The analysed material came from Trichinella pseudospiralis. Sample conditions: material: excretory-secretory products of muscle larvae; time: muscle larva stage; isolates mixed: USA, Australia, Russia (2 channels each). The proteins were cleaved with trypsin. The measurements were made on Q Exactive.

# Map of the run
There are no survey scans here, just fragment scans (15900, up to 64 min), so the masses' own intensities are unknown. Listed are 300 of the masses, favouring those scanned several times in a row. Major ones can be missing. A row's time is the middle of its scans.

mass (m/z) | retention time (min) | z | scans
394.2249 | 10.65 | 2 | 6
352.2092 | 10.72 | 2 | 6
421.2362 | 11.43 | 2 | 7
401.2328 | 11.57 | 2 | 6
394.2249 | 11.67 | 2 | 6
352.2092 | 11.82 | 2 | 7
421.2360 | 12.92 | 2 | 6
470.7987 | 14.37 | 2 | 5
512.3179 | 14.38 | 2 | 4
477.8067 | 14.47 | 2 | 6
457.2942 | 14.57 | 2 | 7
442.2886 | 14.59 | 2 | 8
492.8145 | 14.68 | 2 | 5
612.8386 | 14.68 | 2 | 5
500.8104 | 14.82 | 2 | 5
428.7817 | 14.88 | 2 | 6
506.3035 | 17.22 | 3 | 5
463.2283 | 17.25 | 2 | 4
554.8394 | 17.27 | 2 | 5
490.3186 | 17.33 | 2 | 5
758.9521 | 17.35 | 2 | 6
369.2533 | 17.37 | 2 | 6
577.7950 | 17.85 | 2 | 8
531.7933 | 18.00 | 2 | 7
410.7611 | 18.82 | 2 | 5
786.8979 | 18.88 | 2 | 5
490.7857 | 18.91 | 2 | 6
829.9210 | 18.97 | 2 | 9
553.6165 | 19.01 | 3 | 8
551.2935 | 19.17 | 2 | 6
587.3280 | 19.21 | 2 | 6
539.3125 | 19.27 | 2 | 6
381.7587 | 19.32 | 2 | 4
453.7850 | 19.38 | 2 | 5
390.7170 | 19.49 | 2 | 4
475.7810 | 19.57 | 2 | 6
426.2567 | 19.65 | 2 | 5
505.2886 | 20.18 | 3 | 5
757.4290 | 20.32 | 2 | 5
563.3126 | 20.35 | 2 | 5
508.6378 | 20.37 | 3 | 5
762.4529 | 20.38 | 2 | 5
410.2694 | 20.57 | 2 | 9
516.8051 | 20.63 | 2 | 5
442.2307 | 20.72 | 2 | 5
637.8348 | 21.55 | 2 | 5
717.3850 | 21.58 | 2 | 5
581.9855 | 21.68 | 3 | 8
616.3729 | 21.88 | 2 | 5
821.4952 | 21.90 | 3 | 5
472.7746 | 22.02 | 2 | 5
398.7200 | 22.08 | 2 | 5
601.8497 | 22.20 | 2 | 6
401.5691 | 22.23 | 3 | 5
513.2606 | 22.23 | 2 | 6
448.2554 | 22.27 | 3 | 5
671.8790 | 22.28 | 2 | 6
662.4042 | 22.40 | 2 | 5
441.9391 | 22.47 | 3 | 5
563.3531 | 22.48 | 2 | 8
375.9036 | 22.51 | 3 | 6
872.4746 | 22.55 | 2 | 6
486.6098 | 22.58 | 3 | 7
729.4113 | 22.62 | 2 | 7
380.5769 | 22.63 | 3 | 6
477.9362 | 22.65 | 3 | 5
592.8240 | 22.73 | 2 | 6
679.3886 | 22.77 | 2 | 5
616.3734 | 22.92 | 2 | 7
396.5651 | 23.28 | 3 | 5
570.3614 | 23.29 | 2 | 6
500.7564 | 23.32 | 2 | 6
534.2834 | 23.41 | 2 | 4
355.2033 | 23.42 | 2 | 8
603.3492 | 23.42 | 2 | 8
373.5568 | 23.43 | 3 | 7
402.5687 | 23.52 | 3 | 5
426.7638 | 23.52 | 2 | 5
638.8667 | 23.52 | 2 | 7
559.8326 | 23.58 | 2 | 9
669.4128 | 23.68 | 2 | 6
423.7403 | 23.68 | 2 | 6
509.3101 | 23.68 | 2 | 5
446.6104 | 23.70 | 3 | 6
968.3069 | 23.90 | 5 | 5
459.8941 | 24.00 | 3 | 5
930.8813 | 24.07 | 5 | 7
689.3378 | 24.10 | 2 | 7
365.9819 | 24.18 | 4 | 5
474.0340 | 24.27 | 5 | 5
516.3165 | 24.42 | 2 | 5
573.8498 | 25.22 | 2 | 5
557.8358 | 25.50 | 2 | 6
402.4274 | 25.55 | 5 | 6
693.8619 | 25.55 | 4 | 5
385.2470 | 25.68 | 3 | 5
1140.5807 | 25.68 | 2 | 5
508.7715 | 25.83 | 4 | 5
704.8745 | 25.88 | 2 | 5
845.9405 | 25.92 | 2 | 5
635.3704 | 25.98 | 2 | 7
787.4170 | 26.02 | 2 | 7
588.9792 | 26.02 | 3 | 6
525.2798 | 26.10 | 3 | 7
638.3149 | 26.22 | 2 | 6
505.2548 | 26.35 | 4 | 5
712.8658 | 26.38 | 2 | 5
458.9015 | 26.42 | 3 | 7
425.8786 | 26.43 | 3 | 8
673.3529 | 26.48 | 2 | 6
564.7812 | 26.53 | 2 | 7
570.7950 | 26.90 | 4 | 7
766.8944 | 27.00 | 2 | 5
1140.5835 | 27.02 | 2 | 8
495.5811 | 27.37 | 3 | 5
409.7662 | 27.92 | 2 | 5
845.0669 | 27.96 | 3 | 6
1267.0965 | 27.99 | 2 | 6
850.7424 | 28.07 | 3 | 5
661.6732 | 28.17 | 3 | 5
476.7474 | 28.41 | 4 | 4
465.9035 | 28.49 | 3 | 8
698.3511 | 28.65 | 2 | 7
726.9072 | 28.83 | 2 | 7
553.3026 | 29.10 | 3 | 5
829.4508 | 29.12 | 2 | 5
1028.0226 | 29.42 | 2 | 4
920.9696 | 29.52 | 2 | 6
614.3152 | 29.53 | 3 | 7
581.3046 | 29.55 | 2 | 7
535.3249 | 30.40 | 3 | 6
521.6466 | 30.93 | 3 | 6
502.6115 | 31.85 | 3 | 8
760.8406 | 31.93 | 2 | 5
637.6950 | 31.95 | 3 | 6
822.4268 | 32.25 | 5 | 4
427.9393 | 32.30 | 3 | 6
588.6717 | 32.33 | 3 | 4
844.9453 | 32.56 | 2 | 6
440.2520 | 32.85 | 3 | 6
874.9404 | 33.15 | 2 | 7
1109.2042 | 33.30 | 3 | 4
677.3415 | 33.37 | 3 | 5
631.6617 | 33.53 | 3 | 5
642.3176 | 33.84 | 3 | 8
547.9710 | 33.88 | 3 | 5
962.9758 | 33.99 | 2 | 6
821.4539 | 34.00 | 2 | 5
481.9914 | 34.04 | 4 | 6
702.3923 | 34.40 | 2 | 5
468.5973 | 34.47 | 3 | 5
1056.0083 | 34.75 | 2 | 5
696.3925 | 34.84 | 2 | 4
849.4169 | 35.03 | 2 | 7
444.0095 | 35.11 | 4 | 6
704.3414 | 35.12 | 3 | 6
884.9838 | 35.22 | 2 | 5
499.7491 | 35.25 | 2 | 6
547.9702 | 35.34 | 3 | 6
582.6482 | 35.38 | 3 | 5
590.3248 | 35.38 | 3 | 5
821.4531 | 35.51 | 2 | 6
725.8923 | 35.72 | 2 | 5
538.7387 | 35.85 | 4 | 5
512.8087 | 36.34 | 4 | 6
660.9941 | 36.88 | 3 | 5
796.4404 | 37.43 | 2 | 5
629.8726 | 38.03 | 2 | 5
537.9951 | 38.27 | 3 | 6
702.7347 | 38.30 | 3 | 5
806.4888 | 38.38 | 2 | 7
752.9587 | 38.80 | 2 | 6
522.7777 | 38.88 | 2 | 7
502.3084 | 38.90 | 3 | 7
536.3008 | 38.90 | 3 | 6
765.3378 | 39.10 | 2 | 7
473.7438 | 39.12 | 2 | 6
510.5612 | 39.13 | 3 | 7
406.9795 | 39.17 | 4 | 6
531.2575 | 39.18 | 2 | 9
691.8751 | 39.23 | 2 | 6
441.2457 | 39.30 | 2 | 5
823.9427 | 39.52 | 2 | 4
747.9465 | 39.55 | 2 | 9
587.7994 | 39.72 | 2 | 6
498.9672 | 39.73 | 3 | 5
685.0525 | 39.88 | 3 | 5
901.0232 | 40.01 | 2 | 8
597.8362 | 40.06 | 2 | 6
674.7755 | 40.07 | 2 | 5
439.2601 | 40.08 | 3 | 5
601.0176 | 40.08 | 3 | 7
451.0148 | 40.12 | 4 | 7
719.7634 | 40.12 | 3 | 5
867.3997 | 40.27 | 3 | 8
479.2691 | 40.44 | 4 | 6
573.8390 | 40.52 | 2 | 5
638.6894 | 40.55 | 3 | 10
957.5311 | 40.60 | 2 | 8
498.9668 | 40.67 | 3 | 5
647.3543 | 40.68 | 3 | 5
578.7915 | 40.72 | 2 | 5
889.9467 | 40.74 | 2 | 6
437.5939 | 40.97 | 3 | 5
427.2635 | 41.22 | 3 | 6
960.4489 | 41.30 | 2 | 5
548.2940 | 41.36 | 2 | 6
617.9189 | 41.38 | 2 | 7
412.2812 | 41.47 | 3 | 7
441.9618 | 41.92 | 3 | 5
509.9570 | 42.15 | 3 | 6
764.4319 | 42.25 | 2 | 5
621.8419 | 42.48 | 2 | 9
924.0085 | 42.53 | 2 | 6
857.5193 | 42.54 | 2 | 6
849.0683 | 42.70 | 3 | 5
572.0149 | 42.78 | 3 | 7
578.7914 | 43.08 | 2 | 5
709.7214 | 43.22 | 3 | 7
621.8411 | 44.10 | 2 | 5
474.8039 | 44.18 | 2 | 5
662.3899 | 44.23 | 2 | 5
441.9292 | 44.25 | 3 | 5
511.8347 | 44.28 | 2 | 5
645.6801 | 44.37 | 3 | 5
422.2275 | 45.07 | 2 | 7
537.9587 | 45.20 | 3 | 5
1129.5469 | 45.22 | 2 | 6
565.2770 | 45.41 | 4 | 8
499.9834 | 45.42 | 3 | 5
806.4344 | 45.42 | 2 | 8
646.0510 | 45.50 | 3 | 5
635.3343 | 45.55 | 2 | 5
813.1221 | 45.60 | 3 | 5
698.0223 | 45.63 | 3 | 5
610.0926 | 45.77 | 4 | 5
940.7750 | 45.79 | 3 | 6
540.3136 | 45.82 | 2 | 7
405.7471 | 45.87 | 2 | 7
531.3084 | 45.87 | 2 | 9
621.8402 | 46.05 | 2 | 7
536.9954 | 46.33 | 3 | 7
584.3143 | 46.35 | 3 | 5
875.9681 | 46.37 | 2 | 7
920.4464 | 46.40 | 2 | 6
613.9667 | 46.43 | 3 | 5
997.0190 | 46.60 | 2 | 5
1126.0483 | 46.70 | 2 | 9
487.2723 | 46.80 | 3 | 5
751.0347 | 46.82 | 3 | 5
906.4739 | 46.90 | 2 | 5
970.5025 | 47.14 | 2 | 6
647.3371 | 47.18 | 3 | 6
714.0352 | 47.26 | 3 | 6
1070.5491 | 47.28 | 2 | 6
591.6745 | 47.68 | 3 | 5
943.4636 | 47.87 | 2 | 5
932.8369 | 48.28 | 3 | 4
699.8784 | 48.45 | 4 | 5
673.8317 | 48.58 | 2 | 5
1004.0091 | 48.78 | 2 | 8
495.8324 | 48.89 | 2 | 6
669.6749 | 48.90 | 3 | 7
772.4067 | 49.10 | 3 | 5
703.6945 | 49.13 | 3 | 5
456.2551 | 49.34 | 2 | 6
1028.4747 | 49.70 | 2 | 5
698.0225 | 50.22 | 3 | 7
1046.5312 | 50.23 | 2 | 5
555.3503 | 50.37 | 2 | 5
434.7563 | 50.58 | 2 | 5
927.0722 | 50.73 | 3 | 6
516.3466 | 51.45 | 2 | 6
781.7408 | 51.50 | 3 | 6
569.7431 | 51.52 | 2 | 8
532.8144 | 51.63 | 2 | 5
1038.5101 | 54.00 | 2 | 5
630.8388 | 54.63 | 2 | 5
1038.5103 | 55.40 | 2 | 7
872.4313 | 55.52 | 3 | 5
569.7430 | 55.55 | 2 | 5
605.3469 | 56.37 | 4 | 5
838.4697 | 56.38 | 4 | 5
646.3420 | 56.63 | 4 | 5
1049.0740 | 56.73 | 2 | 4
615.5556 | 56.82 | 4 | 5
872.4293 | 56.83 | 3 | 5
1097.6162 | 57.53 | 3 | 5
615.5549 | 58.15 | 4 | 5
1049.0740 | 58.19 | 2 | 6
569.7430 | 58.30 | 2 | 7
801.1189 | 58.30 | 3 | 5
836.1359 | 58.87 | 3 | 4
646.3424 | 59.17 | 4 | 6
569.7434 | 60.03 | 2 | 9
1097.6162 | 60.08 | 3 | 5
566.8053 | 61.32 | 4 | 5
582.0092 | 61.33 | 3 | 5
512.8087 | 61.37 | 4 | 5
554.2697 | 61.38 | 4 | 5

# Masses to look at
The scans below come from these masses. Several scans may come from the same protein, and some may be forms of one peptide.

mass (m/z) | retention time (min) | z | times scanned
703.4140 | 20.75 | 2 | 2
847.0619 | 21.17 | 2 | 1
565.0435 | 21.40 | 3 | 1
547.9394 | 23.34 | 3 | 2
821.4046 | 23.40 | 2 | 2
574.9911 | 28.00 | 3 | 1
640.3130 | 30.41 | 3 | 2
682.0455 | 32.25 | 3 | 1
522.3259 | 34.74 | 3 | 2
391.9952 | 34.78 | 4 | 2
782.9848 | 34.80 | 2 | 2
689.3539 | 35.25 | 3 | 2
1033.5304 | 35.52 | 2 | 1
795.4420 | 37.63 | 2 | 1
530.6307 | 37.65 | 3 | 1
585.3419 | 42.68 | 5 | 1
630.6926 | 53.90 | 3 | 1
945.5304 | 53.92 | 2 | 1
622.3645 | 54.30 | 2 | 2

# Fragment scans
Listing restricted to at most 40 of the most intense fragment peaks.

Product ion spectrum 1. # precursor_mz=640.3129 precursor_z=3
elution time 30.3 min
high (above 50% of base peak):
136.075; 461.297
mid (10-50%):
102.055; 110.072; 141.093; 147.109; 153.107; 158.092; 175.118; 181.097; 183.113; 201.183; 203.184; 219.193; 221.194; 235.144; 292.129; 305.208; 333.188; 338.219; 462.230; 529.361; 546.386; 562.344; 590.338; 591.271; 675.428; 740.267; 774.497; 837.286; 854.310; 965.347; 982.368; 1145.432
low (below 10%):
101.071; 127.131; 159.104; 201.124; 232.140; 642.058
Rank 1: IK[iTRAQ8plex]EVYQNC[Methylthio]EETGR
Estimated probability: 0.99
Fragment ions: [(101.071, "imm. Q"), (102.055, "imm. E"), (136.075, "imm. Y"), (158.092, "y1-NH3"), (175.118, "y1"), (232.140, "y2"), (292.129, "int(YQ)"), (333.188, "y3"), (338.219, "b3++"), (462.230, "y4"), (529.361, "b2-NH3"), (546.386, "b2"), (562.344, "int(K[iTRAQ8plex]E)"), (590.338, "b7++"), (591.271, "y5"), (675.428, "b3"), (740.267, "y6"), (774.497, "b4"), (837.286, "y7-NH3"), (854.310, "y7"), (965.347, "y8-NH3"), (982.368, "y8"), (1145.432, "y9")]

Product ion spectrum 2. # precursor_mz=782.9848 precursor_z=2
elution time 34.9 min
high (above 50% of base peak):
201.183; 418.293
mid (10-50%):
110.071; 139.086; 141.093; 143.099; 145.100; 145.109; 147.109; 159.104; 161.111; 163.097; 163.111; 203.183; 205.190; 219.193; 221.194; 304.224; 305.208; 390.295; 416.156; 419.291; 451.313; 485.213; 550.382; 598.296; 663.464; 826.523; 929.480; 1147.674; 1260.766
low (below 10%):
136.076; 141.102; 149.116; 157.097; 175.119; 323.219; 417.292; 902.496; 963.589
Rank 1: [iTRAQ8plex]-IPSHYIVK[iTRAQ8plex]
Estimated probability: 0.99
Fragment ions: [(110.071, "imm. H"), (136.076, "imm. Y"), (305.208, "cleaved tag"), (390.295, "a1"), (418.293, "b1"), (451.313, "y1"), (485.213, "int(PSHY)"), (550.382, "y2"), (598.296, "int(PSHYI)"), (663.464, "y3"), (826.523, "y4"), (902.496, "b5"), (963.589, "y5"), (1147.674, "y7")]

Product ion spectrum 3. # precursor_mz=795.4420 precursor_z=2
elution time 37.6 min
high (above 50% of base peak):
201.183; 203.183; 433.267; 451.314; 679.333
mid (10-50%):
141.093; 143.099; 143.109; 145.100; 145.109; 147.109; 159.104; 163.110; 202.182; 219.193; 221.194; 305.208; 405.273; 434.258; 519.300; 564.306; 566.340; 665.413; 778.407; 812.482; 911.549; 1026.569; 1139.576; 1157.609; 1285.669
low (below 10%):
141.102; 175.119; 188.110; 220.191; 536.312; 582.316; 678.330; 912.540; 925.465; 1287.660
Rank 1: [iTRAQ8plex]-QMN[Deamidated]VFVDK[iTRAQ8plex]
Estimated probability: 0.99
Fragment ions: [(305.208, "cleaved tag"), (405.273, "a1"), (433.267, "b1"), (451.314, "y1"), (536.312, "a2"), (564.306, "b2"), (566.340, "y2"), (665.413, "y3"), (679.333, "b3"), (778.407, "b4"), (812.482, "y4"), (911.549, "y5"), (925.465, "b5"), (1026.569, "y6"), (1139.576, "b7"), (1157.609, "y7")]

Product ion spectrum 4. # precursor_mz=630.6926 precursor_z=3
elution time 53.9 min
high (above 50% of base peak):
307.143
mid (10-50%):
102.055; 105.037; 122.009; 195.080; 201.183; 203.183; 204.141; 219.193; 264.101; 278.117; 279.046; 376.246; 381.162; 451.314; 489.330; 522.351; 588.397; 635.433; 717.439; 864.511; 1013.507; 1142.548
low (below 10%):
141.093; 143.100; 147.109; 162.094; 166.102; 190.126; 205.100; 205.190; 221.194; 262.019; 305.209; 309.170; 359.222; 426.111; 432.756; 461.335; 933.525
Rank 1: [iTRAQ8plex]-ALVEFC[Methylthio]ELLAK[iTRAQ8plex]
Estimated probability: 0.99
Fragment ions: [(102.055, "imm. E"), (279.046, "int(C[Methylthio]E)"), (305.209, "cleaved tag"), (376.246, "b1"), (426.111, "int(EFC[Methylthio])"), (451.314, "y1"), (461.335, "a2"), (489.330, "b2"), (522.351, "y2"), (588.397, "b3"), (635.433, "y3"), (717.439, "b4"), (864.511, "b5"), (1013.507, "b6"), (1142.548, "b7")]

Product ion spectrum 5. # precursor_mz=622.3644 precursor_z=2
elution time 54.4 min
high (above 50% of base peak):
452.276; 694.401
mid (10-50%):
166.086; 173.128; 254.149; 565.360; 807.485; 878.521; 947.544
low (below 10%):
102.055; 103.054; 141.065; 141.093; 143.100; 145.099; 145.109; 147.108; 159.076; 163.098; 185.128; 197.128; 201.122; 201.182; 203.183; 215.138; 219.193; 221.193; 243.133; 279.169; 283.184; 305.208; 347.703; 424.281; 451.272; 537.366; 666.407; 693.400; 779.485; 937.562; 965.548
Rank 1: [iTRAQ8plex]-FIELASLF
Estimated probability: 0.99
Fragment ions: [(102.055, "imm. E"), (141.065, "int(AS-H2O)"), (159.076, "int(AS)"), (166.086, "y1"), (173.128, "int(SL-CO)"), (185.128, "int(LA)"), (201.122, "int(SL)"), (215.138, "int(IE-CO)"), (243.133, "int(IE)"), (279.169, "y2"), (305.208, "cleaved tag"), (424.281, "a1"), (452.276, "b1"), (537.366, "a2"), (565.360, "b2"), (666.407, "a3"), (694.401, "b3"), (779.485, "a4"), (807.485, "b4"), (878.521, "b5"), (937.562, "a6"), (947.544, "b6-H2O"), (965.548, "b6")]

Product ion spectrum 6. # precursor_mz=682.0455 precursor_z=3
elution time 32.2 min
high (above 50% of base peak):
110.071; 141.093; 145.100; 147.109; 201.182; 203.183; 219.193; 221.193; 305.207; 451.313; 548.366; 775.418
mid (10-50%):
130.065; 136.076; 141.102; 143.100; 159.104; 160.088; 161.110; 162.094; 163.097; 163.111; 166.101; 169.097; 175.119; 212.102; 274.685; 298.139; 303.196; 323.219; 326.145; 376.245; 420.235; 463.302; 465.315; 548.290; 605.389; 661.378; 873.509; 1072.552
Rank 1: [iTRAQ8plex]-DQINPAEVPNNPK[iTRAQ8plex]
Estimated probability: 0.99
Fragment ions: [(274.685, "y2++"), (298.139, "int(PAE)"), (305.207, "cleaved tag"), (326.145, "int(PNN)"), (420.235, "b1"), (451.313, "y1"), (548.290, "b2"), (548.366, "y2"), (661.378, "b3"), (775.418, "b4"), (873.509, "y5"), (1072.552, "b7")]

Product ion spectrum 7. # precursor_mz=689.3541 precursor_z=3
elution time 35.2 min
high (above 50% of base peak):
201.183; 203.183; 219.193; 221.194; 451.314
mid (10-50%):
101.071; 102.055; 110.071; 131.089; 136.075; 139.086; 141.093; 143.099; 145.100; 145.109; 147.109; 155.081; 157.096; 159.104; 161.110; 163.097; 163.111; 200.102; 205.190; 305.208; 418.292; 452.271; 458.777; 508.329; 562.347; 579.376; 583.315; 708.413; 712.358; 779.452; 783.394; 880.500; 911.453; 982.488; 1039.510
Rank 1: [iTRAQ8plex]-FMEAQAGM[Oxidation]TAEQK[iTRAQ8plex]
Estimated probability: 0.99
Fragment ions: [(101.071, "imm. Q"), (102.055, "imm. E"), (305.208, "cleaved tag"), (451.314, "y1"), (562.347, "y2-NH3"), (579.376, "y2"), (583.315, "b2"), (708.413, "y3"), (712.358, "b3"), (779.452, "y4"), (783.394, "b4"), (880.500, "y5"), (911.453, "b5"), (982.488, "b6"), (1039.510, "b7")]

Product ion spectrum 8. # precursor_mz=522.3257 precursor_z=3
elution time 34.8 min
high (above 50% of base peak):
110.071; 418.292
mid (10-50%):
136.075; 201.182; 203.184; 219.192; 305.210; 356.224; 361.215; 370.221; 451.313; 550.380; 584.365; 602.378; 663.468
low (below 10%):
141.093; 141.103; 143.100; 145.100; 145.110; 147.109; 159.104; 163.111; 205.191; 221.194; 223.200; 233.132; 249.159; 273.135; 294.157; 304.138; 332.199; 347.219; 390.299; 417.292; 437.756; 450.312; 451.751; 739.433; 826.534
The same neutral mass as scan 2, at another charge and at about the same time. Recurring here: that scan's b1, y1, y2, y3 and y4.
Rank 1: [iTRAQ8plex]-IPSHYIVK[iTRAQ8plex]
Estimated probability: 0.99
Fragment ions: [(110.071, "imm. H"), (136.075, "imm. Y"), (305.210, "cleaved tag"), (361.215, "b4-H2O++"), (370.221, "b4++"), (390.299, "a1"), (418.292, "b1"), (451.313, "y1"), (451.751, "b5++"), (550.380, "y2"), (584.365, "b3-H2O"), (602.378, "b3"), (663.468, "y3"), (739.433, "b4"), (826.534, "y4")]

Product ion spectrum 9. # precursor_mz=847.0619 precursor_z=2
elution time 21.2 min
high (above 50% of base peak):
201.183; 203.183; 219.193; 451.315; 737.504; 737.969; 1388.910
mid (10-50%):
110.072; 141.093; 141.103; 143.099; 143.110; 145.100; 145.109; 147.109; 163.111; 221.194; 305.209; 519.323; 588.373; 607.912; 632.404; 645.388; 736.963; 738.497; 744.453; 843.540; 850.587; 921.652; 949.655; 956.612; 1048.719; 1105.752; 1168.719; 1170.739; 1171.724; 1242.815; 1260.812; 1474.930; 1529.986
Rank 1: [iTRAQ8plex]-K[iTRAQ8plex]LVVGHK[iTRAQ8plex]
Estimated probability: 0.99
Fragment ions: [(110.072, "imm. H"), (305.209, "cleaved tag"), (451.315, "y1"), (588.373, "y2"), (645.388, "y3"), (737.504, "b1"), (744.453, "y4"), (843.540, "y5"), (850.587, "b2"), (921.652, "a3"), (949.655, "b3"), (956.612, "y6"), (1048.719, "b4"), (1105.752, "b5"), (1242.815, "b6")]

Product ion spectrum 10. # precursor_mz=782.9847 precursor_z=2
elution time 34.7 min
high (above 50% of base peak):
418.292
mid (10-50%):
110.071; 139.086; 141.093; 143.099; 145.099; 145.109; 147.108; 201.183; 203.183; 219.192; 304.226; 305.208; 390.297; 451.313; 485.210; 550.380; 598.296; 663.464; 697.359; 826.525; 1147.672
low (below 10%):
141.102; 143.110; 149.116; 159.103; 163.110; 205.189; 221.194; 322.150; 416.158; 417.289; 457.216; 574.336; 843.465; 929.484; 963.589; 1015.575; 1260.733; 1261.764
The same precursor as scan 2 and at about the same time. Shared peaks include scan 2's b1, y1, y2, y3, y4, y5 and y7.
Rank 1: [iTRAQ8plex]-IPSHYIVK[iTRAQ8plex]
Estimated probability: 0.99
Fragment ions: [(110.071, "imm. H"), (305.208, "cleaved tag"), (322.150, "int(PSH)"), (390.297, "a1"), (418.292, "b1"), (451.313, "y1"), (485.210, "int(PSHY)"), (550.380, "y2"), (574.336, "y7++"), (598.296, "int(PSHYI)"), (663.464, "y3"), (697.359, "int(PSHYIV)"), (826.525, "y4"), (963.589, "y5"), (1015.575, "b6"), (1147.672, "y7")]

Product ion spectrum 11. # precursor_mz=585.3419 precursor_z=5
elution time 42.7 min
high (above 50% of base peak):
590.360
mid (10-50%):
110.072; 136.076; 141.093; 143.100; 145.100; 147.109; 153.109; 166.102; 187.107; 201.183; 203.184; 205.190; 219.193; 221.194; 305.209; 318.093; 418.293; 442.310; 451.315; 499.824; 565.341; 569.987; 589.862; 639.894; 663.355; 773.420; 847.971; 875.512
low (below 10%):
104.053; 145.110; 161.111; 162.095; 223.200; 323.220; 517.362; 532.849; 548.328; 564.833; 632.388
Rank 1: [iTRAQ8plex]-LVDK[iTRAQ8plex]DVVSDDVMDK[iTRAQ8plex]K[iTRAQ8plex]
Estimated probability: 0.99
Fragment ions: [(104.053, "imm. M"), (187.107, "int(VS)"), (305.209, "cleaved tag"), (318.093, "int(SDD)"), (418.293, "b1"), (442.310, "y2++"), (451.315, "y1"), (499.824, "y3++"), (517.362, "b2"), (532.849, "b4++"), (548.328, "int(DK[iTRAQ8plex])"), (565.341, "y4++"), (590.360, "b5++"), (632.388, "b3"), (639.894, "b6++"), (663.355, "int(DK[iTRAQ8plex]D)"), (773.420, "y8++"), (847.971, "b10++")]

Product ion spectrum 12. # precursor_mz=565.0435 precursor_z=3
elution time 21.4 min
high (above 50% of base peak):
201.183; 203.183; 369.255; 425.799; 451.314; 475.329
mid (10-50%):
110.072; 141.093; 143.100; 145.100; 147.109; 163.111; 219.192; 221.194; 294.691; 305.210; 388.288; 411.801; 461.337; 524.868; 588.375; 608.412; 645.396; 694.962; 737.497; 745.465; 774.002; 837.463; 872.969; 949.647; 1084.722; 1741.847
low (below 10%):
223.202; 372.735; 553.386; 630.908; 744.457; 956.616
Same neutral mass as scan 9, at another charge and at about the same time. The peaks in common include scan 9's b1, b3, y1, y2, y3, y4 and y6.
Rank 1: [iTRAQ8plex]-K[iTRAQ8plex]LVVGHK[iTRAQ8plex]
Estimated probability: 0.99
Fragment ions: [(110.072, "imm. H"), (294.691, "y2++"), (305.210, "cleaved tag"), (369.255, "b1++"), (372.735, "y4++"), (425.799, "b2++"), (451.314, "y1"), (475.329, "b3++"), (524.868, "b4++"), (553.386, "b5++"), (588.375, "y2"), (645.396, "y3"), (737.497, "b1"), (744.457, "y4"), (949.647, "b3"), (956.616, "y6")]

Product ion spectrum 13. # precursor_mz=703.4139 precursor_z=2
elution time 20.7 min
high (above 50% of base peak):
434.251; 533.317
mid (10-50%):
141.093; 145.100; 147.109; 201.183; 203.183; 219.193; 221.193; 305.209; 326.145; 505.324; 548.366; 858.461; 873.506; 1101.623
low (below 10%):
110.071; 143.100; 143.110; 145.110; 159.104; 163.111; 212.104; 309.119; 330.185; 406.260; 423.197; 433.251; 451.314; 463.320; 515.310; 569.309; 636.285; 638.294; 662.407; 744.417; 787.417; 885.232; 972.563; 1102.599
Compared with scan 6, this peptide measures about 638.30 Da lighter. Recurring here: that scan's y1, y2 and y5. Moved by the same mass: that scan's b7 to 434.251 (b1 here).
Rank 1: [iTRAQ8plex]-EVPNNPK[iTRAQ8plex]
Estimated probability: 0.95
Fragment ions: [(305.209, "cleaved tag"), (326.145, "int(PNN)"), (406.260, "a1"), (423.197, "int(PNNP)"), (434.251, "b1"), (451.314, "y1"), (505.324, "a2"), (515.310, "b2-H2O"), (533.317, "b2"), (548.366, "y2"), (662.407, "y3"), (744.417, "b4"), (858.461, "b5"), (873.506, "y5"), (972.563, "y6")]

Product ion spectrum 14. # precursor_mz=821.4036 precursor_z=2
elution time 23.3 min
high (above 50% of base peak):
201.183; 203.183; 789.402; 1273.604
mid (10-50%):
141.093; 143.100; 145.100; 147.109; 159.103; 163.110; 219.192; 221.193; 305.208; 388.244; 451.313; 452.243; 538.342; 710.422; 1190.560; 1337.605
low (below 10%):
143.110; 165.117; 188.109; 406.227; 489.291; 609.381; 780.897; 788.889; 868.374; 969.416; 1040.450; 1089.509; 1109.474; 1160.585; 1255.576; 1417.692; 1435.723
Rank 1: [iTRAQ8plex]-M[Oxidation]TTC[Methylthio]ETASK[iTRAQ8plex]
Estimated probability: 0.99
Fragment ions: [(305.208, "cleaved tag"), (451.313, "y1"), (452.243, "b1"), (489.291, "b2-CH4SO"), (538.342, "y2"), (609.381, "y3"), (710.422, "y4"), (789.402, "parent-CH4SO++"), (868.374, "b5-CH4SO"), (969.416, "b6-CH4SO"), (1040.450, "b7-CH4SO"), (1089.509, "y7"), (1190.560, "y8")]

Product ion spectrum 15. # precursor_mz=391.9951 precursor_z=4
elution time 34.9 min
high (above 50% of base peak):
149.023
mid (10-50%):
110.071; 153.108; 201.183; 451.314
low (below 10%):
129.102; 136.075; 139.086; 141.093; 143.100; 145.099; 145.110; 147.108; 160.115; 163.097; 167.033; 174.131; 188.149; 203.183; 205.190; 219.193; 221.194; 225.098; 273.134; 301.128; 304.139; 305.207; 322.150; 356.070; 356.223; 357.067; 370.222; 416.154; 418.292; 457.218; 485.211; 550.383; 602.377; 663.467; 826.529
Same neutral mass as scan 10, at another charge and at about the same time. Recurring here: scan 10's b1, y1, y2, y3 and y4.
Rank 1: [iTRAQ8plex]-IPSHYIVK[iTRAQ8plex]
Estimated probability: 0.99
Fragment ions: [(110.071, "imm. H"), (136.075, "imm. Y"), (304.139, "int(PSH-H2O)"), (322.150, "int(PSH)"), (370.222, "b4++"), (418.292, "b1"), (451.314, "y1"), (485.211, "int(PSHY)"), (550.383, "y2"), (602.377, "b3"), (663.467, "y3"), (826.529, "y4")]

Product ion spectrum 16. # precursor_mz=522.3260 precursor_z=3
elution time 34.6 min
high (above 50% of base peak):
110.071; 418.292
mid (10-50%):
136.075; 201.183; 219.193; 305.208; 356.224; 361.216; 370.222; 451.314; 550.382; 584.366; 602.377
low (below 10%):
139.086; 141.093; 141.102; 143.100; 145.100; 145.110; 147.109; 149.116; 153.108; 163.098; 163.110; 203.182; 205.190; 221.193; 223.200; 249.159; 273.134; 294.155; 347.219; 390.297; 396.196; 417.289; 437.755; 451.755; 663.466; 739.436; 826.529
The same precursor as scan 8 and at about the same time. Recurring here: that scan's b3, b4, b4++, b5++, y1, y2, y3 and y4.
Rank 1: [iTRAQ8plex]-IPSHYIVK[iTRAQ8plex]
Estimated probability: 0.99
Fragment ions: [(110.071, "imm. H"), (136.075, "imm. Y"), (305.208, "cleaved tag"), (361.216, "b4-H2O++"), (370.222, "b4++"), (390.297, "a1"), (418.292, "b1"), (451.314, "y1"), (451.755, "b5++"), (550.382, "y2"), (584.366, "b3-H2O"), (602.377, "b3"), (663.466, "y3"), (739.436, "b4"), (826.529, "y4")]

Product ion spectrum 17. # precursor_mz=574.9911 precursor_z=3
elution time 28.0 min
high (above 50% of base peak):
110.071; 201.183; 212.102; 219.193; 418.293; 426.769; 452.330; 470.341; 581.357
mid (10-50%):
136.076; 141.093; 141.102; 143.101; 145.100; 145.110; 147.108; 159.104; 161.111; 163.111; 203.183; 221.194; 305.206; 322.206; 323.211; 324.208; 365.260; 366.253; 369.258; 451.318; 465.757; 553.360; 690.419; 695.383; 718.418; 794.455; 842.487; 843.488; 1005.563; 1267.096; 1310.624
Rank 1: [iTRAQ8plex]-IYHPNVDEK[iTRAQ8plex]
Estimated probability: 0.99
Fragment ions: [(110.071, "imm. H"), (136.076, "imm. Y"), (418.293, "b1"), (451.318, "y1"), (553.360, "a2"), (581.357, "b2"), (690.419, "a3"), (695.383, "y3"), (718.418, "b3"), (794.455, "y4"), (1005.563, "y6")]

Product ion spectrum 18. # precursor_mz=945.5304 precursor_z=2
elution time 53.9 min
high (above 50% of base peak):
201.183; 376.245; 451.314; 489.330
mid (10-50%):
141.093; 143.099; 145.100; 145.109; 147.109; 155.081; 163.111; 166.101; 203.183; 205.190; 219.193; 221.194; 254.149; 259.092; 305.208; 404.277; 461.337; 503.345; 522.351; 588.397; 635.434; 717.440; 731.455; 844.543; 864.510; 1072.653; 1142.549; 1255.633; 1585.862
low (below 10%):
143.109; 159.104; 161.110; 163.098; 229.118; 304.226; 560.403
Same neutral mass as scan 4, in a different charge state and at about the same time. The peaks in common include scan 4's b2, b3, b4, b5, b7, y1, y2 and y3.
Rank 1: [iTRAQ8plex]-ALVEFC[Methylthio]ELLAK[iTRAQ8plex]
Estimated probability: 0.99
Fragment ions: [(229.118, "int(VE)"), (305.208, "cleaved tag"), (376.245, "b1"), (451.314, "y1"), (461.337, "a2"), (489.330, "b2"), (522.351, "y2"), (560.403, "a3"), (588.397, "b3"), (635.434, "y3"), (717.440, "b4"), (864.510, "b5"), (1142.549, "b7"), (1255.633, "b8")]

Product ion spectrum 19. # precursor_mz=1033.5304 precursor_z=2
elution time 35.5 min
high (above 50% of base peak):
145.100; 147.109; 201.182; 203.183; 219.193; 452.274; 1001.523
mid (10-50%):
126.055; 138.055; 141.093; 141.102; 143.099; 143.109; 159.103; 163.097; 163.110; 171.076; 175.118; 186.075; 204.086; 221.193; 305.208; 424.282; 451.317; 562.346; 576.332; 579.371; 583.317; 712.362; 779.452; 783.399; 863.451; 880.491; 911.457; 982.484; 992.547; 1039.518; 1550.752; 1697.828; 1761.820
Same neutral mass as scan 7, at another charge and at about the same time. Shared peaks include that scan's b4, b5, b6, b7, y1, y2, y4 and y5.
Rank 1: [iTRAQ8plex]-FMEAQAGM[Oxidation]TAEQK[iTRAQ8plex]
Estimated probability: 0.99
Fragment ions: [(424.282, "a1"), (451.317, "y1"), (452.274, "b1"), (562.346, "y2-NH3"), (579.371, "y2"), (583.317, "b2"), (712.362, "b3"), (779.452, "y4"), (783.399, "b4"), (880.491, "y5"), (911.457, "b5"), (982.484, "b6"), (1001.523, "parent-CH4SO++"), (1039.518, "b7")]

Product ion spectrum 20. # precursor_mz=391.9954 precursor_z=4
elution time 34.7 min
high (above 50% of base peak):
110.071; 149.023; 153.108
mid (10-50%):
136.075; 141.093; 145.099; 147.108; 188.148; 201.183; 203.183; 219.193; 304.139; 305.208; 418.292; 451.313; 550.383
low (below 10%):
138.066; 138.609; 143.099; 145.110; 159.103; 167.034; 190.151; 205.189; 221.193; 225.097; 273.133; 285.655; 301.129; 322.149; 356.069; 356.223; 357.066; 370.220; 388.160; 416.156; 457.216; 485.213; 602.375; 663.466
The same precursor as scan 15 and at about the same time. The peaks in common include scan 15's b1, b3, b4++, y1, y2 and y3.
Rank 1: [iTRAQ8plex]-IPSHYIVK[iTRAQ8plex]
Estimated probability: 0.99
Fragment ions: [(110.071, "imm. H"), (136.075, "imm. Y"), (304.139, "int(PSH-H2O)"), (305.208, "cleaved tag"), (322.149, "int(PSH)"), (370.220, "b4++"), (388.160, "int(SHY)"), (418.292, "b1"), (451.313, "y1"), (550.383, "y2"), (602.375, "b3"), (663.466, "y3")]

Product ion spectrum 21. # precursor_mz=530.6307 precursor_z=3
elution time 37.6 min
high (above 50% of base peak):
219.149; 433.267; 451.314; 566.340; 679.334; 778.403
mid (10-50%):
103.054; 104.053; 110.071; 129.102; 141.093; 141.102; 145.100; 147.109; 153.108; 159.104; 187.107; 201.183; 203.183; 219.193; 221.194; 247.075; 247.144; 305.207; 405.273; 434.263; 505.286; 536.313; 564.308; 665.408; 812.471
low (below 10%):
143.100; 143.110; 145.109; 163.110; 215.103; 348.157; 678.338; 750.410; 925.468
The same neutral mass as scan 3, in a different charge state and at about the same time. Shared peaks include scan 3's b2, b3, b4, b5, y1, y2, y3 and y4.
Rank 1: [iTRAQ8plex]-QMN[Deamidated]VFVDK[iTRAQ8plex]
Estimated probability: 0.99
Fragment ions: [(104.053, "imm. M"), (187.107, "int(N[Deamidated]V-CO)"), (215.103, "int(N[Deamidated]V)"), (219.149, "int(VF-CO)"), (247.075, "int(MN[Deamidated])"), (247.144, "int(VF)"), (405.273, "a1"), (433.267, "b1"), (451.314, "y1"), (536.313, "a2"), (564.308, "b2"), (566.340, "y2"), (665.408, "y3"), (679.334, "b3"), (750.410, "a4"), (778.403, "b4"), (812.471, "y4"), (925.468, "b5")]

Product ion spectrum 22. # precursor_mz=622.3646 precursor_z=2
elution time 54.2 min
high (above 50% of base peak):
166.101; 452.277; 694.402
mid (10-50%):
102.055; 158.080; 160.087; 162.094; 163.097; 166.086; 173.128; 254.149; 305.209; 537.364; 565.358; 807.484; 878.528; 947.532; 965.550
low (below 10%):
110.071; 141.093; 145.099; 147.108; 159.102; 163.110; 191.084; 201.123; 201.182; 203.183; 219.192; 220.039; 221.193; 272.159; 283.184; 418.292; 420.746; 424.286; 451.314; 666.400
Same precursor as scan 5 and at about the same time. The peaks in common include that scan's b1, b2, b3, b4, b5, b6 and y1.
Rank 1: [iTRAQ8plex]-FIELASLF
Estimated probability: 0.99
Fragment ions: [(102.055, "imm. E"), (166.086, "y1"), (173.128, "int(SL-CO)"), (201.123, "int(SL)"), (254.149, "int(LAS-H2O)"), (272.159, "int(LAS)"), (305.209, "cleaved tag"), (424.286, "a1"), (452.277, "b1"), (537.364, "a2"), (565.358, "b2"), (666.400, "a3"), (694.402, "b3"), (807.484, "b4"), (878.528, "b5"), (947.532, "b6-H2O"), (965.550, "b6")]

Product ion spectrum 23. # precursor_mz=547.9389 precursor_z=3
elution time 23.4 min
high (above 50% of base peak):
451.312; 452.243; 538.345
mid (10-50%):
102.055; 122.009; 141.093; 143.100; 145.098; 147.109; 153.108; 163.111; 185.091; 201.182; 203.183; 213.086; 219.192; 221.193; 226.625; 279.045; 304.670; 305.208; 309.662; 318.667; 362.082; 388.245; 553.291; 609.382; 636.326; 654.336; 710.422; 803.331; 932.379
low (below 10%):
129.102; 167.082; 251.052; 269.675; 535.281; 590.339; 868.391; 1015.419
Same neutral mass as scan 14, at another charge and at about the same time. Shared peaks include scan 14's b1, y1, y2, y3 and y4.
Rank 1: [iTRAQ8plex]-M[Oxidation]TTC[Methylthio]ETASK[iTRAQ8plex]
Estimated probability: 0.99
Fragment ions: [(102.055, "imm. E"), (269.675, "y2++"), (305.208, "cleaved tag"), (451.312, "y1"), (452.243, "b1"), (535.281, "b2-H2O"), (538.345, "y2"), (553.291, "b2"), (590.339, "b3-CH4SO"), (609.382, "y3"), (636.326, "b3-H2O"), (654.336, "b3"), (710.422, "y4"), (803.331, "b4"), (932.379, "b5"), (1015.419, "b6-H2O")]

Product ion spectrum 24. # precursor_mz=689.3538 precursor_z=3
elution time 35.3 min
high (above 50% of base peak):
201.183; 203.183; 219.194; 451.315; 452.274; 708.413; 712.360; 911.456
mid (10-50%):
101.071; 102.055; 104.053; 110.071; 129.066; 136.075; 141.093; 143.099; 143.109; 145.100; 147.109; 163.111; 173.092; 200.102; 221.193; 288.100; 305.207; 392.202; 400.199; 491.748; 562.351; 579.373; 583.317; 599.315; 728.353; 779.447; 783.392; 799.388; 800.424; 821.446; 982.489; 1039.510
Same precursor as scan 7 and at about the same time. The peaks in common include that scan's b4, b5, b6, b7, y1, y2, y3 and y4.
Rank 1: [iTRAQ8plex]-FMEAQAGM[Oxidation]TAEQK[iTRAQ8plex]
Estimated probability: 0.99
Fragment ions: [(101.071, "imm. Q"), (102.055, "imm. E"), (104.053, "imm. M"), (129.066, "int(AG)"), (173.092, "int(TA)"), (200.102, "int(AQ)"), (451.315, "y1"), (452.274, "b1"), (562.351, "y2-NH3"), (579.373, "y2"), (583.317, "b2"), (708.413, "y3"), (712.360, "b3"), (779.447, "y4"), (783.392, "b4"), (911.456, "b5"), (982.489, "b6"), (1039.510, "b7")]

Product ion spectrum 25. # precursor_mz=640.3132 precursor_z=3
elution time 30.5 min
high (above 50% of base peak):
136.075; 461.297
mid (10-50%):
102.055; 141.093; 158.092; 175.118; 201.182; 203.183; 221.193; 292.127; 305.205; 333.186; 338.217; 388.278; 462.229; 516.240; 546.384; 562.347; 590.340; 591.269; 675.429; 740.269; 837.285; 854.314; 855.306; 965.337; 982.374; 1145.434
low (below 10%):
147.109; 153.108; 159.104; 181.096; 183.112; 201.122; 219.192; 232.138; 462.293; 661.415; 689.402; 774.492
The same precursor as scan 1 and at about the same time. Shared peaks include scan 1's y2, y3, y4, y5, y6, y7, y8 and y9.
Rank 1: IK[iTRAQ8plex]EVYQNC[Methylthio]EETGR
Estimated probability: 0.99
Fragment ions: [(102.055, "imm. E"), (136.075, "imm. Y"), (158.092, "y1-NH3"), (175.118, "y1"), (232.138, "y2"), (292.127, "int(YQ)"), (333.186, "y3"), (338.217, "b3++"), (462.229, "y4"), (546.384, "b2"), (562.347, "int(K[iTRAQ8plex]E)"), (590.340, "b7++"), (591.269, "y5"), (661.415, "int(K[iTRAQ8plex]EV)"), (675.429, "b3"), (740.269, "y6"), (774.492, "b4"), (837.285, "y7-NH3"), (854.314, "y7"), (965.337, "y8-NH3"), (982.374, "y8"), (1145.434, "y9")]

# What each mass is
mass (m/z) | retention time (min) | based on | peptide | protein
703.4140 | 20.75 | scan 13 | [iTRAQ8plex]-EVPNNPK[iTRAQ8plex] | GLBB
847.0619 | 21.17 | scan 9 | [iTRAQ8plex]-K[iTRAQ8plex]LVVGHK[iTRAQ8plex] | GLBB
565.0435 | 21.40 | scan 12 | [iTRAQ8plex]-K[iTRAQ8plex]LVVGHK[iTRAQ8plex] | GLBB
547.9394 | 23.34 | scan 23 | [iTRAQ8plex]-M[Oxidation]TTC[Methylthio]ETASK[iTRAQ8plex] | Uncharacterized protein (A0A0V1FSQ8)
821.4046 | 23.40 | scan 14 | [iTRAQ8plex]-M[Oxidation]TTC[Methylthio]ETASK[iTRAQ8plex] | Uncharacterized protein (A0A0V1FSQ8)
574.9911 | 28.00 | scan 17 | [iTRAQ8plex]-IYHPNVDEK[iTRAQ8plex] | Ube2l3
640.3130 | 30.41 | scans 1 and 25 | IK[iTRAQ8plex]EVYQNC[Methylthio]EETGR | Uncharacterized protein (A0A0V1FSQ8)
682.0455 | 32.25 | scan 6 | [iTRAQ8plex]-DQINPAEVPNNPK[iTRAQ8plex] | GLBB
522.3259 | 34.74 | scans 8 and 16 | [iTRAQ8plex]-IPSHYIVK[iTRAQ8plex] | ttr-46
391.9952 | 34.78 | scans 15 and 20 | [iTRAQ8plex]-IPSHYIVK[iTRAQ8plex] | ttr-46
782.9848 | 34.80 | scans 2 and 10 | [iTRAQ8plex]-IPSHYIVK[iTRAQ8plex] | ttr-46
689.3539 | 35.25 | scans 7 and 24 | [iTRAQ8plex]-FMEAQAGM[Oxidation]TAEQK[iTRAQ8plex] | GLBB
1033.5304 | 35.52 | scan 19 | [iTRAQ8plex]-FMEAQAGM[Oxidation]TAEQK[iTRAQ8plex] | GLBB
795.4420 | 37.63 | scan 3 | [iTRAQ8plex]-QMN[Deamidated]VFVDK[iTRAQ8plex] | GLBB
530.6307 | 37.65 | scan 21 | [iTRAQ8plex]-QMN[Deamidated]VFVDK[iTRAQ8plex] | GLBB
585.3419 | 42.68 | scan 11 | [iTRAQ8plex]-LVDK[iTRAQ8plex]DVVSDDVMDK[iTRAQ8plex]K[iTRAQ8plex] | ttr-46
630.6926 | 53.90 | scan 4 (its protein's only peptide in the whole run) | [iTRAQ8plex]-ALVEFC[Methylthio]ELLAK[iTRAQ8plex] | lap3 (rests on one peptide)
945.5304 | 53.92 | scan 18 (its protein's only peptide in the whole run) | [iTRAQ8plex]-ALVEFC[Methylthio]ELLAK[iTRAQ8plex] | lap3 (rests on one peptide)
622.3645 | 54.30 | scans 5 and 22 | [iTRAQ8plex]-FIELASLF | GLBB

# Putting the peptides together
- Scans 1, 14, 23 and 25: 2 peptides of Uncharacterized protein (T4D_3110, A0A0V1FSQ8). These scans cover residues 71-79 and 82-94 of its 123 residues.
- Scans 2, 8, 10, 11, 15, 16 and 20: 2 peptides of Transthyretin-like protein 46 (ttr-46, A0A0V1FSB9). These scans cover residues 48-62 and 106-113 of its 139 residues.
- Scans 3, 5, 6, 7, 9, 12, 13, 19, 21, 22 and 24: 6 peptides of Myoglobin (GLBB, A0A0V1HP80). These scans cover residues 48-60, 71-78, 91-97, 116-128 and 138-145 of its 145 residues.